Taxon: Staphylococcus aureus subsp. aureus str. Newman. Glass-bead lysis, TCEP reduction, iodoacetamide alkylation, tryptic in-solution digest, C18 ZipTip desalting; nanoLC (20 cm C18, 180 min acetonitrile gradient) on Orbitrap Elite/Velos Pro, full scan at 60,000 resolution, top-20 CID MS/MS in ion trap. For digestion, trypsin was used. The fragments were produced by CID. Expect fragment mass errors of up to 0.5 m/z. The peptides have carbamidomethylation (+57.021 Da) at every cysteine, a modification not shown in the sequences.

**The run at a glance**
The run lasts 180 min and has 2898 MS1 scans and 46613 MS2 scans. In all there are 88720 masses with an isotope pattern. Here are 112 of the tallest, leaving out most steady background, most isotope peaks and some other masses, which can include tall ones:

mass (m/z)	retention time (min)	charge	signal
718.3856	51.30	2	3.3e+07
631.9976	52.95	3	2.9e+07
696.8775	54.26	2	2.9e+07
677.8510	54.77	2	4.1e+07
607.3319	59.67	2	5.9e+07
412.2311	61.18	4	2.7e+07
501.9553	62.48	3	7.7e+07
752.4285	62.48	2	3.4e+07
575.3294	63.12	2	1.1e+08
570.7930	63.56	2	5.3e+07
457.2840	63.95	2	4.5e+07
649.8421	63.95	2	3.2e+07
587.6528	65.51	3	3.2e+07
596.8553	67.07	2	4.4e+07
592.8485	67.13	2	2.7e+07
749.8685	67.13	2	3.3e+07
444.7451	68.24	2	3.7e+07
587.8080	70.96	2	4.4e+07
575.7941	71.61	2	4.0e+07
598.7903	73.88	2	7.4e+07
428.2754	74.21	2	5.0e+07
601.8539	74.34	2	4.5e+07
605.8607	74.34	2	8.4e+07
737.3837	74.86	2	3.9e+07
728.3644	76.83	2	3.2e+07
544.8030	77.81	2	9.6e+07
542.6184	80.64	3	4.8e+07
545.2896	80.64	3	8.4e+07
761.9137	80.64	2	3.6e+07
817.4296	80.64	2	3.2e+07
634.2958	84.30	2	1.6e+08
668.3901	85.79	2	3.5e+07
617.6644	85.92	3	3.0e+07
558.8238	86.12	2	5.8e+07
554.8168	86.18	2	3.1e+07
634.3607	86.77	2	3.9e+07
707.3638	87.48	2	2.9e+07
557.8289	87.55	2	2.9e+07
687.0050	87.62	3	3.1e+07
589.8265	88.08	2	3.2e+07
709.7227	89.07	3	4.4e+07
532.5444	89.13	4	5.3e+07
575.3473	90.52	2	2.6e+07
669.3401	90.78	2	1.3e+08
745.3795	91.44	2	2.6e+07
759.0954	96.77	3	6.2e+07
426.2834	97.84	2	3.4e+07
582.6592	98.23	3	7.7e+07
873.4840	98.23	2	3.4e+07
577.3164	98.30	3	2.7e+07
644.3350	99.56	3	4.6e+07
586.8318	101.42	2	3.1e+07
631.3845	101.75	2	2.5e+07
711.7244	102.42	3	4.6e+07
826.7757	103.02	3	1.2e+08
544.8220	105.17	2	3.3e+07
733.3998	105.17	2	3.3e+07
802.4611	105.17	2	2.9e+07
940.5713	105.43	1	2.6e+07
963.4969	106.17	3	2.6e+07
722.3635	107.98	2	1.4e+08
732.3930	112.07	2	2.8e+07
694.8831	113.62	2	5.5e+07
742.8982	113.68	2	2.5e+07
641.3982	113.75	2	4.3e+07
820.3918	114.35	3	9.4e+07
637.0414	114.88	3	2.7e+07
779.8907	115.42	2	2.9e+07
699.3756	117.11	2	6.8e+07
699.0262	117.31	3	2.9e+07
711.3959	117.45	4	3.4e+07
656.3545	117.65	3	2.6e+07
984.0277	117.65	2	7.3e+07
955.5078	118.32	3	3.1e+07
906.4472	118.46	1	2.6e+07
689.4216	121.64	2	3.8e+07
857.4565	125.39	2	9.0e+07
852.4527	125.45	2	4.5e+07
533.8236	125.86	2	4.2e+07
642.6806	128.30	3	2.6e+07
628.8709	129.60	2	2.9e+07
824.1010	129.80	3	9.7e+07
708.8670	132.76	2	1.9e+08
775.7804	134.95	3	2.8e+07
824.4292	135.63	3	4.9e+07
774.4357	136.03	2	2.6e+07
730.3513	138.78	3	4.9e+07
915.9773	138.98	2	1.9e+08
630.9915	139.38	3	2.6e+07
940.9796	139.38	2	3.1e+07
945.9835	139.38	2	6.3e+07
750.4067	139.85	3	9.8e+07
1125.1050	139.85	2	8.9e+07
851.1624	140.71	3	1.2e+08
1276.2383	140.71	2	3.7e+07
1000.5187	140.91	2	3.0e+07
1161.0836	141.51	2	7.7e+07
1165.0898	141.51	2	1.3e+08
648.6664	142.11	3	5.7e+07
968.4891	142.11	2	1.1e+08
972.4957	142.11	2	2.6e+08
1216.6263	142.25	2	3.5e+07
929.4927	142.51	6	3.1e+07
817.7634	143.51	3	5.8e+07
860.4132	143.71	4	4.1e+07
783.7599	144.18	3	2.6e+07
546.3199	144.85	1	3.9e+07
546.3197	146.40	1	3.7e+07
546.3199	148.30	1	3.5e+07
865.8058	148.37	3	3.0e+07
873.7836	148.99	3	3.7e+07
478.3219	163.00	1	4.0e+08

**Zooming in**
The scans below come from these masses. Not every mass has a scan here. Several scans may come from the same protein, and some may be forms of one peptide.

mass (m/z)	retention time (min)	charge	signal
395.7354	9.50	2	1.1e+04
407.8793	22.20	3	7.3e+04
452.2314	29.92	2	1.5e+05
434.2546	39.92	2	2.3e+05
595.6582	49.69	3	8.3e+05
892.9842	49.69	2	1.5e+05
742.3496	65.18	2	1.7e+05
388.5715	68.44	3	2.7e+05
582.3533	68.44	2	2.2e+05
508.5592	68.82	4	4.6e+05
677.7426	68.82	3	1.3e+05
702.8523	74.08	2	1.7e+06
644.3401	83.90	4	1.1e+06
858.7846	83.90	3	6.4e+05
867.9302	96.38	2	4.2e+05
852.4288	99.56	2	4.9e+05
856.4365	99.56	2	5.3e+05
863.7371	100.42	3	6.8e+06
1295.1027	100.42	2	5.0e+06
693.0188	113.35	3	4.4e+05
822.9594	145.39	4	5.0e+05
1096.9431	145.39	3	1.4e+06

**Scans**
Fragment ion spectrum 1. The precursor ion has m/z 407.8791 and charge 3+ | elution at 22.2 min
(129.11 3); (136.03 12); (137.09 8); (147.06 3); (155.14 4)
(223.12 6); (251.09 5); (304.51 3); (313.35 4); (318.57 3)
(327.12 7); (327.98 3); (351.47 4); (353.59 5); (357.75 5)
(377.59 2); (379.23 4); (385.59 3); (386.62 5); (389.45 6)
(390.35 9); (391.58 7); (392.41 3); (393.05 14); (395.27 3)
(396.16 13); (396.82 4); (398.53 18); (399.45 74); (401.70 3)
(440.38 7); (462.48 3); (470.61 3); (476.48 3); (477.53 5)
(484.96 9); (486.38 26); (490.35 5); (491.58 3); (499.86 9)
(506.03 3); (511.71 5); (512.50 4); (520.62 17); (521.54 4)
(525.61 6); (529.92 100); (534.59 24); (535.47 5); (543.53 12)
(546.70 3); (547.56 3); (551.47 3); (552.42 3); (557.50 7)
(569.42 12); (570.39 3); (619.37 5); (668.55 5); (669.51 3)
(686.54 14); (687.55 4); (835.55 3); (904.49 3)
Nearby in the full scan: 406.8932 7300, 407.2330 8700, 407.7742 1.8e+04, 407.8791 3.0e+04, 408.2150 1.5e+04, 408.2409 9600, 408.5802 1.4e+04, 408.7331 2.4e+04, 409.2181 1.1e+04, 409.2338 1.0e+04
First choice: YSK(+8)EHEWVK(+8), confident, 99%
From: Glycine cleavage system H protein (gcvH, A6QFB6)
Peak annotations: 529.92 [y8^2+] | 486.38 [y7^2+] | 534.59 [b8^2+] | 569.42 [y4] | 136.03 [imm Y] | 484.96 [b7^2+] | 440.38 [y3] | 223.12 [a2] | 251.09 [b2] | 155.14 [y1] | 835.55 [y6] | 570.39 [y4 isotope]

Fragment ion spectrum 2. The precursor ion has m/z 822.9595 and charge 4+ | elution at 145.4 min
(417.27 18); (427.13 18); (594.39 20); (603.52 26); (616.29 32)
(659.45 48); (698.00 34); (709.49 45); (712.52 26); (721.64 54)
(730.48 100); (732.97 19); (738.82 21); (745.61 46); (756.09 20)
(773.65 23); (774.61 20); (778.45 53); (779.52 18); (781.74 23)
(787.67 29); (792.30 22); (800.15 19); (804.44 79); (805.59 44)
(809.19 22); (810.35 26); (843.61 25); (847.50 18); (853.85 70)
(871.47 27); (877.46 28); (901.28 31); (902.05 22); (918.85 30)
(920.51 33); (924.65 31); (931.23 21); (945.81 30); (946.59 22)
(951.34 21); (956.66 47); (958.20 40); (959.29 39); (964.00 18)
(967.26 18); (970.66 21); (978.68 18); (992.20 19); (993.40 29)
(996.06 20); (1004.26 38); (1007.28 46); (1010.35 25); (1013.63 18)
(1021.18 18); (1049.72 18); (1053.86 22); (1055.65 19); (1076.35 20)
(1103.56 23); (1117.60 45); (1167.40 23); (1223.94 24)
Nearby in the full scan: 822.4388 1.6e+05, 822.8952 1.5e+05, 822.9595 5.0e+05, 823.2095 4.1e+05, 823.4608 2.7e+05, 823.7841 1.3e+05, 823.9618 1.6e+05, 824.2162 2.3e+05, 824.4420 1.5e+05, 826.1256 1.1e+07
First choice: LAAAFAAGSPVVLK(+8)PSEETPFAAVILAEIFDK(+8), probable, 90%
From: Putative aldehyde dehydrogenase (SAV2122, Q99SD6)
Peak annotations: 730.48 [y6] | 721.64 [y13^2+] | 659.45 [y5] | 956.66 [y8] | 1117.60 [b23^2+ or y20^2+] | 616.29 [b7] | 901.28 [y16^2+] | 924.65 [b19^2+] | 993.40 [y18^2+] | 843.61 [y7] | 1223.94 [b25^2+] | 1167.40 [y21^2+ or b24^2+] | 1055.65 [b12 or y9] | 417.27 [y3]

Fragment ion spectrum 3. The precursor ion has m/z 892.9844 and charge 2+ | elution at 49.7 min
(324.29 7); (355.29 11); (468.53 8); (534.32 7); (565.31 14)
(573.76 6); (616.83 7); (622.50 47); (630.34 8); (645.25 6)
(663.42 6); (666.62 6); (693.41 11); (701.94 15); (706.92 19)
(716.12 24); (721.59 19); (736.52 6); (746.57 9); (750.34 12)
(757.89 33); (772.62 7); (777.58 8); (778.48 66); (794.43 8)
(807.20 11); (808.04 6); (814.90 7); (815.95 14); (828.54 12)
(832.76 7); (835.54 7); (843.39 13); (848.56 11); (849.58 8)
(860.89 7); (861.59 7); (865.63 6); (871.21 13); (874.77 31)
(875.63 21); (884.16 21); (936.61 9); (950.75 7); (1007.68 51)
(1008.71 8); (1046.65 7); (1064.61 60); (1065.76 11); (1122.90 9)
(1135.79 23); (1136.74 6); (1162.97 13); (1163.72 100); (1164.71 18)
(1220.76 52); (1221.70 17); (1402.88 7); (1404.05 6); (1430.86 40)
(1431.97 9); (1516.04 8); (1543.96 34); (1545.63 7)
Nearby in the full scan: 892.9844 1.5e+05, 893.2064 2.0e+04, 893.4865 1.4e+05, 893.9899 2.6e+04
First choice: VGNPR(+10)EDGTQVGPIISK(+8), confident, 99%
From: Putative aldehyde dehydrogenase (SAV2122, Q99SD6)
Peak annotations: 1163.72 [b11] | 778.48 [b7] | 1064.61 [b10] | 1220.76 [b12] | 1007.68 [y10] | 622.50 [y6] | 1430.86 [b14] | 1543.96 [b15] | 757.89 [y14^2+] | 716.12 [b14^2+] | 884.16 [precursor-H2O^2+] | 721.59 [y7] | 1164.71 [b11 isotope] | 1221.70 [b12 isotope] | 355.29 [y3] | 1065.76 [b10 isotope] | 936.61 [b9] | 1431.97 [b14 isotope] | 1122.90 [y11] | 1008.71 [y10 isotope] | 468.53 [y4] | 835.54 [b8] | 1402.88 [a14] | 1046.65 [b10-H2O] | 772.62 [b15^2+] | 534.32 [b5] | 950.75 [y9] | 663.42 [b6]

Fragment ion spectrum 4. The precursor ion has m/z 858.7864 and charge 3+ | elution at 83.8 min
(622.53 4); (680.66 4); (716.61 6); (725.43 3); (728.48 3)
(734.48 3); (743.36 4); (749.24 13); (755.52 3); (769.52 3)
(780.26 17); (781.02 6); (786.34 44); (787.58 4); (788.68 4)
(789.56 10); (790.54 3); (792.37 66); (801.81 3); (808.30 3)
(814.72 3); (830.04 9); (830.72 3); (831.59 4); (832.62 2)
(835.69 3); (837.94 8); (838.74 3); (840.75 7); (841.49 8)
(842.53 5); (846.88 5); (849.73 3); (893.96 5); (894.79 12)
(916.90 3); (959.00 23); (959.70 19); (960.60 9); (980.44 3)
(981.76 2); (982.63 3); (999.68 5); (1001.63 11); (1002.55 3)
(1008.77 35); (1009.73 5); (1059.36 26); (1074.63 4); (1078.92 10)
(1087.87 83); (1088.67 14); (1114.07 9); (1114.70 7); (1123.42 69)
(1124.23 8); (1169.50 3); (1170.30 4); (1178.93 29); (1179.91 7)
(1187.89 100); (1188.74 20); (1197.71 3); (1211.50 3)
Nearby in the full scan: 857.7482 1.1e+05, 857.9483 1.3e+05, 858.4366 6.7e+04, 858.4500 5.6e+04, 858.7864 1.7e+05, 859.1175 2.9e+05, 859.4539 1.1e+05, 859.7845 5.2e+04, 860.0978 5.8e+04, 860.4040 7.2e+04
First choice: SIEAGTVEINEAGR(+10)K(+8)PDLPFGGYK(+8), confident, 99%
From: Putative aldehyde dehydrogenase (SAV2122, Q99SD6)
Peak annotations: 1187.89 [y22^2+] | 1087.87 [y20^2+] | 1123.42 [y21^2+] | 792.37 [y22^3+] | 1008.77 [y18^2+] | 1059.36 [y19^2+] | 959.00 [y17^2+] | 749.24 [y21^3+] | 894.79 [y16^2+] | 1001.63 [y9] | 789.56 [y7] | 830.04 [y23^3+] | 1114.07 [y21-H2O^2+] | 837.94 [y15^2+] | 1002.55 [y9 isotope] | 790.54 [y7 isotope]

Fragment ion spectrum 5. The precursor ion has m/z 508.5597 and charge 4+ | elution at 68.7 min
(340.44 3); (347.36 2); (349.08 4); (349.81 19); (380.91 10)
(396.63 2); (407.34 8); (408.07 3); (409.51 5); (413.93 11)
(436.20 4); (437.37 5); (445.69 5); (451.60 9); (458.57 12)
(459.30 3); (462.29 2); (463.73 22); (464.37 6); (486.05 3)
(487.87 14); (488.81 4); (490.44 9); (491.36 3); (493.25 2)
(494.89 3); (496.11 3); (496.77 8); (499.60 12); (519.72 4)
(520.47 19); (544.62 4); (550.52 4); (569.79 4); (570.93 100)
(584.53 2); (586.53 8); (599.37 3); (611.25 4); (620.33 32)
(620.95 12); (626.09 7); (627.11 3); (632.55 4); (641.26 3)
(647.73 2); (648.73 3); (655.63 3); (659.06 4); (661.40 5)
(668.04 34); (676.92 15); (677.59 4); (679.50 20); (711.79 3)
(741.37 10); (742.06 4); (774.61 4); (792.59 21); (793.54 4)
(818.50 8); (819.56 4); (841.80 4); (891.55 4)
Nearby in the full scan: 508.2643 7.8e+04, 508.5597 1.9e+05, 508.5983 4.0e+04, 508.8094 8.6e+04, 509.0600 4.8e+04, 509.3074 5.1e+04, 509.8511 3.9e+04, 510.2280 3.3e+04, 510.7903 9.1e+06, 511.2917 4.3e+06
First choice: K(+8)VNSLEIVTLLDK(+8)PNR(+10)R(+10), confident, 99%
From: Hypoxanthine-guanine phosphoribosyltransferase (hpt, P65827)
Peak annotations: 570.93 [y9^2+] | 620.33 [y10^2+] | 792.59 [b7] | 679.50 [b6] | 349.81 [y5^2+] | 520.47 [y8^2+] | 676.92 [y11^2+] | 487.87 [b9-H2O^2+] | 741.37 [y12^2+] | 496.77 [b9^2+] | 437.37 [b4] | 793.54 [b7 isotope] | 891.55 [b8] | 550.52 [b5]

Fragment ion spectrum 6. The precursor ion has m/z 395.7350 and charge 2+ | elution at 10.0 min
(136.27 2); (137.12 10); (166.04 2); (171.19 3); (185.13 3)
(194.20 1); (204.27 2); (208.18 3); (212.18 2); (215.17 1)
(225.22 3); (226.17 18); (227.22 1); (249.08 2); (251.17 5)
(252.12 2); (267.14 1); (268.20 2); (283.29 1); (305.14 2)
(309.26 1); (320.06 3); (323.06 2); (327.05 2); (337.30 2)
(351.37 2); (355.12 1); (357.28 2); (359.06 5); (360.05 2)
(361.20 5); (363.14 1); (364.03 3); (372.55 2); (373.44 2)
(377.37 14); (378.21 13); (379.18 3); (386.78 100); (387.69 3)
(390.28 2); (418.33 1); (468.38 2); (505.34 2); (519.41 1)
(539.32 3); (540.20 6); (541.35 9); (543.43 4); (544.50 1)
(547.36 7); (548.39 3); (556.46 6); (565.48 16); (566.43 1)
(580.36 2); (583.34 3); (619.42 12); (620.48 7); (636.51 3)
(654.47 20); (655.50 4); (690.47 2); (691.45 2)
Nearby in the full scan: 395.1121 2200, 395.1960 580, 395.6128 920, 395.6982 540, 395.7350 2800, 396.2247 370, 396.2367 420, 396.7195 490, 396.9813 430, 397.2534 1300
First choice: K(+8)ADIEAK(+8), confident, 99%
From: Hypoxanthine-guanine phosphoribosyltransferase (hpt, P65827)
Peak annotations: 386.78 [precursor-H2O^2+] | 654.47 [y6] | 226.17 [y2] | 565.48 [b5] | 619.42 [b6-NH3] | 137.12 [y1-H2O] | 547.36 [b5-H2O] | 655.50 [y6 isotope] | 583.34 [y5] | 337.30 [y3-H2O] | 566.43 [b5 isotope]

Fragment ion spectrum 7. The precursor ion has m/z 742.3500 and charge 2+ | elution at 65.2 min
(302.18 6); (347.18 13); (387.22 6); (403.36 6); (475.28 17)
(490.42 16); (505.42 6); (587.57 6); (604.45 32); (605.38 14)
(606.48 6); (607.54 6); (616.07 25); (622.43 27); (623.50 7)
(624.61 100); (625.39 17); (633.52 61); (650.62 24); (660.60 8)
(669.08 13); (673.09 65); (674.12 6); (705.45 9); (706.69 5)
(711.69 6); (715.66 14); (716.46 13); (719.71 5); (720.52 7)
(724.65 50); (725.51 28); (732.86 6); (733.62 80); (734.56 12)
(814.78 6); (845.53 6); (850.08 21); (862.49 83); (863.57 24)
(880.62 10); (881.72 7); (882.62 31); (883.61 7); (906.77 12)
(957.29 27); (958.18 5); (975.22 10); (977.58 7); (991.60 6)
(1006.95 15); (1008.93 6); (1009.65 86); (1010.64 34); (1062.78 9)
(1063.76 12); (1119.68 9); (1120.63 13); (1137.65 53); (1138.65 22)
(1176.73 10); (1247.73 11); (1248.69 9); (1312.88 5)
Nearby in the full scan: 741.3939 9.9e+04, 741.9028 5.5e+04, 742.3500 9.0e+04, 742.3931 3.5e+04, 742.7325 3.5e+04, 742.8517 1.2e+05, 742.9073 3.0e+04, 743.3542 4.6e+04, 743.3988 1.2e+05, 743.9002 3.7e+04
First choice: FAQQFEENSTFK(+8), confident, 99%
From: Probable tRNA sulfurtransferase (thiI, A6QHP9)
Peak annotations: 624.61 [y10-H2O^2+] | 1009.65 [y8] | 862.49 [y7] | 633.52 [y10^2+] | 1137.65 [y9] | 1010.64 [y8 isotope] | 604.45 [y5] | 622.43 [b5] | 863.57 [y7 isotope] | 1138.65 [y9 isotope] | 475.28 [b4] | 490.42 [y4] | 1120.63 [y9-NH3] | 347.18 [b3] | 669.08 [y11^2+] | 1247.73 [y10-H2O] | 880.62 [b7] | 1119.68 [y9-H2O] | 623.50 [b5 isotope] | 977.58 [b8-NH3] | 403.36 [y3] | 302.18 [y2] | 505.42 [y8^2+] | 845.53 [y7-NH3] | 991.60 [y8-H2O]

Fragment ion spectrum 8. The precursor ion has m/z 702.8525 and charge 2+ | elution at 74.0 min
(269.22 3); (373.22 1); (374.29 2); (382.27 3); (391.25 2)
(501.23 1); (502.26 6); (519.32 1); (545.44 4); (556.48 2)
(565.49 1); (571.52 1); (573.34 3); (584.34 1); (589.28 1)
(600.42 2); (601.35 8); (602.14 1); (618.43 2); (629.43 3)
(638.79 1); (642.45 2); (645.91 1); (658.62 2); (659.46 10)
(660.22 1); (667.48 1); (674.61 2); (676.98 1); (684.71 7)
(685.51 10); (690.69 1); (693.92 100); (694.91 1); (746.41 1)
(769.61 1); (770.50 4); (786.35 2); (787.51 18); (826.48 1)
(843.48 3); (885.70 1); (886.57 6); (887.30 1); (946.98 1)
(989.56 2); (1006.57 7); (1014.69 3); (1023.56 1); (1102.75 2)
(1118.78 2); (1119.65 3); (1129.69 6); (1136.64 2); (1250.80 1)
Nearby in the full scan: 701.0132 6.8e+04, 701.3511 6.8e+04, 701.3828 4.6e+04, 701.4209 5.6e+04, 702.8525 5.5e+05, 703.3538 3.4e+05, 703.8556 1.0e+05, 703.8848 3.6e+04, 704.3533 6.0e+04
First choice: QFDQVQNYINK(+8), confident, 99%
From: Putative aldehyde dehydrogenase (SAV2122, Q99SD6)
Peak annotations: 693.92 [precursor-H2O^2+] | 787.51 [y6] | 659.46 [y5] | 601.35 [b5-NH3] | 1006.57 [b8-NH3] | 1129.69 [y9] | 502.26 [b4-NH3] | 886.57 [y7] | 770.50 [y6-NH3] | 545.44 [y4] | 1014.69 [y8] | 1119.65 [b9-NH3] | 843.48 [b7-NH3] | 269.22 [y2] | 382.27 [y3] | 1136.64 [b9] | 374.29 [b3-NH3]

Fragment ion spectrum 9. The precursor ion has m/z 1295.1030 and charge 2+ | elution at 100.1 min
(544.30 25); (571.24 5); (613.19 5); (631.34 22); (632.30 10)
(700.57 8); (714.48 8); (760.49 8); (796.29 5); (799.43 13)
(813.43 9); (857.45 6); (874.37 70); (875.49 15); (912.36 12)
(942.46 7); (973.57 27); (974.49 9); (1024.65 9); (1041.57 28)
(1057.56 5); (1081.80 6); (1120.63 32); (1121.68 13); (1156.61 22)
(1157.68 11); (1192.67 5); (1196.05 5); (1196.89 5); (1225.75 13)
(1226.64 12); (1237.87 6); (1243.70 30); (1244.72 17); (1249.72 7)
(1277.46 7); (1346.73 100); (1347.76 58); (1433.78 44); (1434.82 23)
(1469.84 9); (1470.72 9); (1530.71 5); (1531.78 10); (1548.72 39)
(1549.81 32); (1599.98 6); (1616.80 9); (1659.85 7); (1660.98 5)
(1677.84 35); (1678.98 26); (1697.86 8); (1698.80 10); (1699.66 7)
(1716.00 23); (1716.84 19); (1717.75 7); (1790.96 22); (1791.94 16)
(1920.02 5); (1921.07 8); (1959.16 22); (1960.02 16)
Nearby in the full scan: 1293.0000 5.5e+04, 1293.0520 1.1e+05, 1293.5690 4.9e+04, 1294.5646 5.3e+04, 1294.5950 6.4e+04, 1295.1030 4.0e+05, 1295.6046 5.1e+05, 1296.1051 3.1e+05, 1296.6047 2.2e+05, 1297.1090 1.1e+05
First choice: VVEVNEELEDSPEFVNESPYEK(+8), confident, 99%
From: Glycine cleavage system H protein (gcvH, A6QFB6)
Peak annotations: 1346.73 [y11] | 874.37 [y7] | 1347.76 [y11 isotope] | 1433.78 [y12] | 1548.72 [y13] | 1677.84 [y14] | 1549.81 [y13 isotope] | 1120.63 [y9] | 1243.70 [b11] | 1041.57 [b9] | 973.57 [y8] | 1678.98 [y14 isotope] | 544.30 [y4] | 1434.82 [y12 isotope] | 1716.00 [b15] | 1156.61 [b10] | 1790.96 [y15] | 631.34 [y5] | 1716.84 [b15 isotope] | 1244.72 [b11 isotope] | 1791.94 [y15 isotope] | 875.49 [y7 isotope] | 799.43 [b7] | 1121.68 [y9 isotope] | 1157.68 [b10 isotope] | 1698.80 [b15-NH3] | 1531.78 [y13-NH3] | 632.30 [y5 isotope] | 1616.80 [b14] | 1024.65 [b9-NH3] | 1470.72 [b13 isotope] | 1469.84 [b13] | 974.49 [y8 isotope] | 760.49 [y6] | 1697.86 [b15-H2O] | 1249.72 [y10] | 1699.66 [b15-NH3 isotope] | 1659.85 [y14-H2O] | 857.45 [y7-NH3] | 1530.71 [y13-H2O] | 1660.98 [y14-H2O isotope] | 1920.02 [y16] | 1196.05 [y20^2+]

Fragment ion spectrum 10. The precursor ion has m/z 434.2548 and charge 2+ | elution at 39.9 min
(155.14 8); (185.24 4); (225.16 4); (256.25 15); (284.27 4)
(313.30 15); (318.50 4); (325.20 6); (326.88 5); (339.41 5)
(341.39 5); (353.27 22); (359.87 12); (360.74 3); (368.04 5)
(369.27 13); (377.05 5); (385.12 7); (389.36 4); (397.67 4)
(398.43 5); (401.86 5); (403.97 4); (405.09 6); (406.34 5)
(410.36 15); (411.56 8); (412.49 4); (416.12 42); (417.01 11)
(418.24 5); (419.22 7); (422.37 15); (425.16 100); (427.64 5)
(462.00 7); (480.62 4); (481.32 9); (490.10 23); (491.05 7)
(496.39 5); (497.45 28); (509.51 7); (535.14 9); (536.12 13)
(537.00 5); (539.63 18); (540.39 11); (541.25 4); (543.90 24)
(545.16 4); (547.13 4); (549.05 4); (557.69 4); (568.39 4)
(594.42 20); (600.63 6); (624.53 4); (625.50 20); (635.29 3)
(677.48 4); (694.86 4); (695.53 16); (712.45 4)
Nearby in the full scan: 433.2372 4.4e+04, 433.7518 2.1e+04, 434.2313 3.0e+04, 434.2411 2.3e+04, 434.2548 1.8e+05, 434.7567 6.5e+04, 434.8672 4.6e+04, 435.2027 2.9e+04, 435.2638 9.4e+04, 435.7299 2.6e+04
First choice: ELGAQLTK(+8), confident, 99%
From: Hypoxanthine-guanine phosphoribosyltransferase (hpt, P65827)
Peak annotations: 425.16 [precursor-H2O^2+] | 497.45 [y4] | 353.27 [b4-H2O] | 594.42 [b6-H2O] | 625.50 [y6] | 695.53 [b7-H2O] | 256.25 [y2] | 313.30 [y6^2+] | 369.27 [y3] | 481.32 [b5-H2O] | 155.14 [y1] | 568.39 [y5] | 225.16 [b2-H2O]

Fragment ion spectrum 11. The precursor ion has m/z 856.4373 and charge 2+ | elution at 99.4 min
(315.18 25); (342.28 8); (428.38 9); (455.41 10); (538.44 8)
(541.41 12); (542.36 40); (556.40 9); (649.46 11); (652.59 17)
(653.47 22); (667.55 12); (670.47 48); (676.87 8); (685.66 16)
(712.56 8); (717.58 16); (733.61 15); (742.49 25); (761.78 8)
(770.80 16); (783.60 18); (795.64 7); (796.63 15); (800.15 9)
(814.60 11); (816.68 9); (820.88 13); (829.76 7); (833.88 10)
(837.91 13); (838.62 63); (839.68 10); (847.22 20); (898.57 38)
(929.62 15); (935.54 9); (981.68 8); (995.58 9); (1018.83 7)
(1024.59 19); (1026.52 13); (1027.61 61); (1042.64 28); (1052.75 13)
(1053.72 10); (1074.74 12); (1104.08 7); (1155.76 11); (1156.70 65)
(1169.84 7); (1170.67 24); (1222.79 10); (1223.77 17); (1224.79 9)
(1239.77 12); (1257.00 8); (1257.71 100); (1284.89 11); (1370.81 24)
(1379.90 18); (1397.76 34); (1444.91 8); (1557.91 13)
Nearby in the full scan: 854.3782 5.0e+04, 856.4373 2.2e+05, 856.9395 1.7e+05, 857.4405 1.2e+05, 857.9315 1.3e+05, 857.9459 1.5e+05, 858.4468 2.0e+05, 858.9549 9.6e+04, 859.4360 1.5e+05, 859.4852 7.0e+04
First choice: EVLLTEEDIQNICK(+8), confident, 99%
From: Hypoxanthine-guanine phosphoribosyltransferase (hpt, P65827)
Peak annotations: 1257.71 [y10] | 1156.70 [y9] | 1027.61 [y8] | 670.47 [y5] | 542.36 [y4] | 898.57 [y7] | 1397.76 [b12] | 1042.64 [b9] | 315.18 [y2] | 742.49 [y12^2+] | 1170.67 [b10] | 1370.81 [y11] | 653.47 [y5-NH3] | 1024.59 [b9-H2O] | 783.60 [y6] | 1379.90 [b12-H2O] | 929.62 [b8] | 1557.91 [b13] | 667.55 [b6-H2O] | 814.60 [b7] | 455.41 [b4] | 428.38 [y3] | 556.40 [b5] | 342.28 [b3] | 538.44 [b5-H2O]

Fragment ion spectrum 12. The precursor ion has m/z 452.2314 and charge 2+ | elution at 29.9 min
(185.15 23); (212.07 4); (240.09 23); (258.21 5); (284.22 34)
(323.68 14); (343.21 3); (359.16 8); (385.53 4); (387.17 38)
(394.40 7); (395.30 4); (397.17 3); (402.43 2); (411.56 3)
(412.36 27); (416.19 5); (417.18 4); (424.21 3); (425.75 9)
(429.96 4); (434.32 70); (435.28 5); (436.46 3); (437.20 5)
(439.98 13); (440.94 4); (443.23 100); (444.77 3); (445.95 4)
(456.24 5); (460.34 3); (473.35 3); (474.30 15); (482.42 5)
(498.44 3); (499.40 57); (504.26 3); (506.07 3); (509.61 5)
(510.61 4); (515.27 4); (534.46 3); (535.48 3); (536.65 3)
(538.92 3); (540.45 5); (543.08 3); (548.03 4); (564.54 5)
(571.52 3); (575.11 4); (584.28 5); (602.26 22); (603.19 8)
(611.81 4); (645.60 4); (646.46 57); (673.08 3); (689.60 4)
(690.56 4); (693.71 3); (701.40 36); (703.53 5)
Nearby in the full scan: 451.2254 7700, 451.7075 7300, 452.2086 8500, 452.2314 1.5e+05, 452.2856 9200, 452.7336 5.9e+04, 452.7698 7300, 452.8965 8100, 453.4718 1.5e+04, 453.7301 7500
First choice: EQFSQVR(+10), confident, 99%
From: Putative aldehyde dehydrogenase (SAV2122, Q99SD6)
Peak annotations: 443.23 [precursor-H2O^2+] | 646.46 [y5] | 499.40 [y4] | 387.17 [b3-H2O] | 701.40 [b6-H2O] | 284.22 [y2] | 412.36 [y3] | 240.09 [b2-H2O] | 185.15 [y1] | 602.26 [b5-H2O] | 474.30 [b4-H2O] | 323.68 [y5^2+] | 603.19 [b5-H2O isotope] | 258.21 [b2]

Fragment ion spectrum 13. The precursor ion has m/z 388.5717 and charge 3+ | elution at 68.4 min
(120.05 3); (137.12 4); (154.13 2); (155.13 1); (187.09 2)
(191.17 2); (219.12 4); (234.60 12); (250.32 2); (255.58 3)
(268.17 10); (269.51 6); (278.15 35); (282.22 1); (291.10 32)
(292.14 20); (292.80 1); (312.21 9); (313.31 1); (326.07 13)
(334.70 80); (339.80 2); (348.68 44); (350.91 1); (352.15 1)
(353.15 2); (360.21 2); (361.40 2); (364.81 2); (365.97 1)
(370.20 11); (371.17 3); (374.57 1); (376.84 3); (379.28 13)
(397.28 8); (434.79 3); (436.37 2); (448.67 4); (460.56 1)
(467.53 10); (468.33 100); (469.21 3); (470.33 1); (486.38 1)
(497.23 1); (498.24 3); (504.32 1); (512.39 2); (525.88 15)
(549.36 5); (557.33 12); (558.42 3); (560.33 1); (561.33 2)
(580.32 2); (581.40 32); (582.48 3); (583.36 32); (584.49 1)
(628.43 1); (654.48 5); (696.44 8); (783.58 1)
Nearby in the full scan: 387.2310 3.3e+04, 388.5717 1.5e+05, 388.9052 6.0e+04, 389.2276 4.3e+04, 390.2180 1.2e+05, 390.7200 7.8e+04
First choice: IK(+8)DAFLAELK(+8), confident, 99%
From: Putative aldehyde dehydrogenase (SAV2122, Q99SD6)
Peak annotations: 468.33 [y4] | 348.68 [b6^2+] | 581.40 [y5] | 291.10 [y5^2+] | 583.36 [b5] | 525.88 [y9^2+] | 379.28 [y3-H2O] | 234.60 [y4^2+] | 268.17 [y2] | 696.44 [b6] | 397.28 [y3] | 137.12 [y1-H2O] | 582.48 [y5 isotope] | 120.05 [imm F] | 469.21 [y4 isotope] | 339.80 [b6-H2O^2+] | 364.81 [y6^2+] | 584.49 [b5 isotope]

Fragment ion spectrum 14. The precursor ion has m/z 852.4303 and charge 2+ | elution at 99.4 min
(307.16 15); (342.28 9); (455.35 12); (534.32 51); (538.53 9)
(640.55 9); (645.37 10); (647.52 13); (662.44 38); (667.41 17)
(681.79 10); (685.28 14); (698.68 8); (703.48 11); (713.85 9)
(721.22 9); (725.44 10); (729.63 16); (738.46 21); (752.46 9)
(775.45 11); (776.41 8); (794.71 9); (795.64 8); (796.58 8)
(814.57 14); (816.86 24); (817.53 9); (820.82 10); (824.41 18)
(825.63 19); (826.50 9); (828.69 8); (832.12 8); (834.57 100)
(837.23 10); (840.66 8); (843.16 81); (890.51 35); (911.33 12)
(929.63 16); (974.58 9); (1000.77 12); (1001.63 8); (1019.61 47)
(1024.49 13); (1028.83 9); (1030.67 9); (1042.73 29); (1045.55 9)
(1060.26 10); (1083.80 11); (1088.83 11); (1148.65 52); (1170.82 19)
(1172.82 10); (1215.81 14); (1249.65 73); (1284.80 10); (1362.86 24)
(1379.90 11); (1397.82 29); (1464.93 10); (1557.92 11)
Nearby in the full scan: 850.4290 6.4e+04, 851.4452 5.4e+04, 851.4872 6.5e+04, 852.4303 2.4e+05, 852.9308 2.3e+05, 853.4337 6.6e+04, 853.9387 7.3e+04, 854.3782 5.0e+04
Compared with scan 11, the neutral mass is about 8.01 Da lighter. Shared peaks include scan 11's b3, b4, b7, b8, b9, b10, b12 and b13. Shifted by that mass: that scan's y2 to 307.16, y4 to 534.32, y5 to 662.44, y6 to 775.45, y7 to 890.51.
First choice: EVLLTEEDIQNICK, confident, 99%
From: Hypoxanthine-guanine phosphoribosyltransferase (hpt, P65827)
Peak annotations: 843.16 [precursor-H2O^2+] | 1249.65 [y10] | 1148.65 [y9] | 534.32 [y4] | 1019.61 [y8] | 662.44 [y5] | 890.51 [y7] | 1397.82 [b12] | 1042.73 [b9] | 1362.86 [y11] | 738.46 [y12^2+] | 1170.82 [b10] | 667.41 [b6-H2O] | 929.63 [b8] | 307.16 [y2] | 685.28 [b6] | 814.57 [b7] | 1024.49 [b9-H2O] | 455.35 [b4] | 775.45 [y6] | 1379.90 [b12-H2O] | 1557.92 [b13] | 645.37 [y5-NH3] | 1284.80 [b11] | 342.28 [b3] | 538.53 [b5-H2O] | 796.58 [b7-H2O]

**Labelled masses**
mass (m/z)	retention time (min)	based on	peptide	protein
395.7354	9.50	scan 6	K(+8)ADIEAK(+8)	hpt
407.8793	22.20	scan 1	YSK(+8)EHEWVK(+8)	gcvH
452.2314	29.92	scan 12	EQFSQVR(+10)	SAV2122
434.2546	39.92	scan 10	ELGAQLTK(+8)	hpt
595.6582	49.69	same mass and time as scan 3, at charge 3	VGNPR(+10)EDGTQVGPIISK(+8)	SAV2122
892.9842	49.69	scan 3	VGNPR(+10)EDGTQVGPIISK(+8)	SAV2122
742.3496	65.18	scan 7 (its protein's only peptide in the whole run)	FAQQFEENSTFK(+8)	thiI (rests on one peptide)
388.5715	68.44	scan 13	IK(+8)DAFLAELK(+8)	SAV2122
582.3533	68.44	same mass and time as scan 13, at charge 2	IK(+8)DAFLAELK(+8)	SAV2122
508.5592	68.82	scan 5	K(+8)VNSLEIVTLLDK(+8)PNR(+10)R(+10)	hpt
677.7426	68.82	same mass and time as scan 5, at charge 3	K(+8)VNSLEIVTLLDK(+8)PNR(+10)R(+10)	hpt
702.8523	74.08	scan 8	QFDQVQNYINK(+8)	SAV2122
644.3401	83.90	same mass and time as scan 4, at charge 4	SIEAGTVEINEAGR(+10)K(+8)PDLPFGGYK(+8)	SAV2122
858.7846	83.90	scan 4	SIEAGTVEINEAGR(+10)K(+8)PDLPFGGYK(+8)	SAV2122
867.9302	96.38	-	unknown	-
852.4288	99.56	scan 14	EVLLTEEDIQNICK	hpt
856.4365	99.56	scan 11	EVLLTEEDIQNICK(+8)	hpt
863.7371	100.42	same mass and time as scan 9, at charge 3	VVEVNEELEDSPEFVNESPYEK(+8)	gcvH
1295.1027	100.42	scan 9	VVEVNEELEDSPEFVNESPYEK(+8)	gcvH
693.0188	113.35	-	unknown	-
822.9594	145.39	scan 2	LAAAFAAGSPVVLK(+8)PSEETPFAAVILAEIFDK(+8)	SAV2122
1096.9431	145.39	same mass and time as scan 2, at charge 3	LAAAFAAGSPVVLK(+8)PSEETPFAAVILAEIFDK(+8)	SAV2122

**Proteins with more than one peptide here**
- Scans 1 and 9: 2 peptides of Glycine cleavage system H protein (gcvH, A6QFB6). These scans cover residues 9-17 and 76-97 of its 126 residues.
- Scans 2, 3, 4, 8, 12 and 13: 6 peptides of Putative aldehyde dehydrogenase (SAV2122, Q99SD6). These scans cover residues 157-188, 291-324, 326-336 and 425-448 of its 475 residues.
- Scans 5, 6, 10, 11 and 14: 4 peptides of Hypoxanthine-guanine phosphoribosyltransferase (hpt, P65827). These scans cover residues 7-28 and 118-141 of its 179 residues.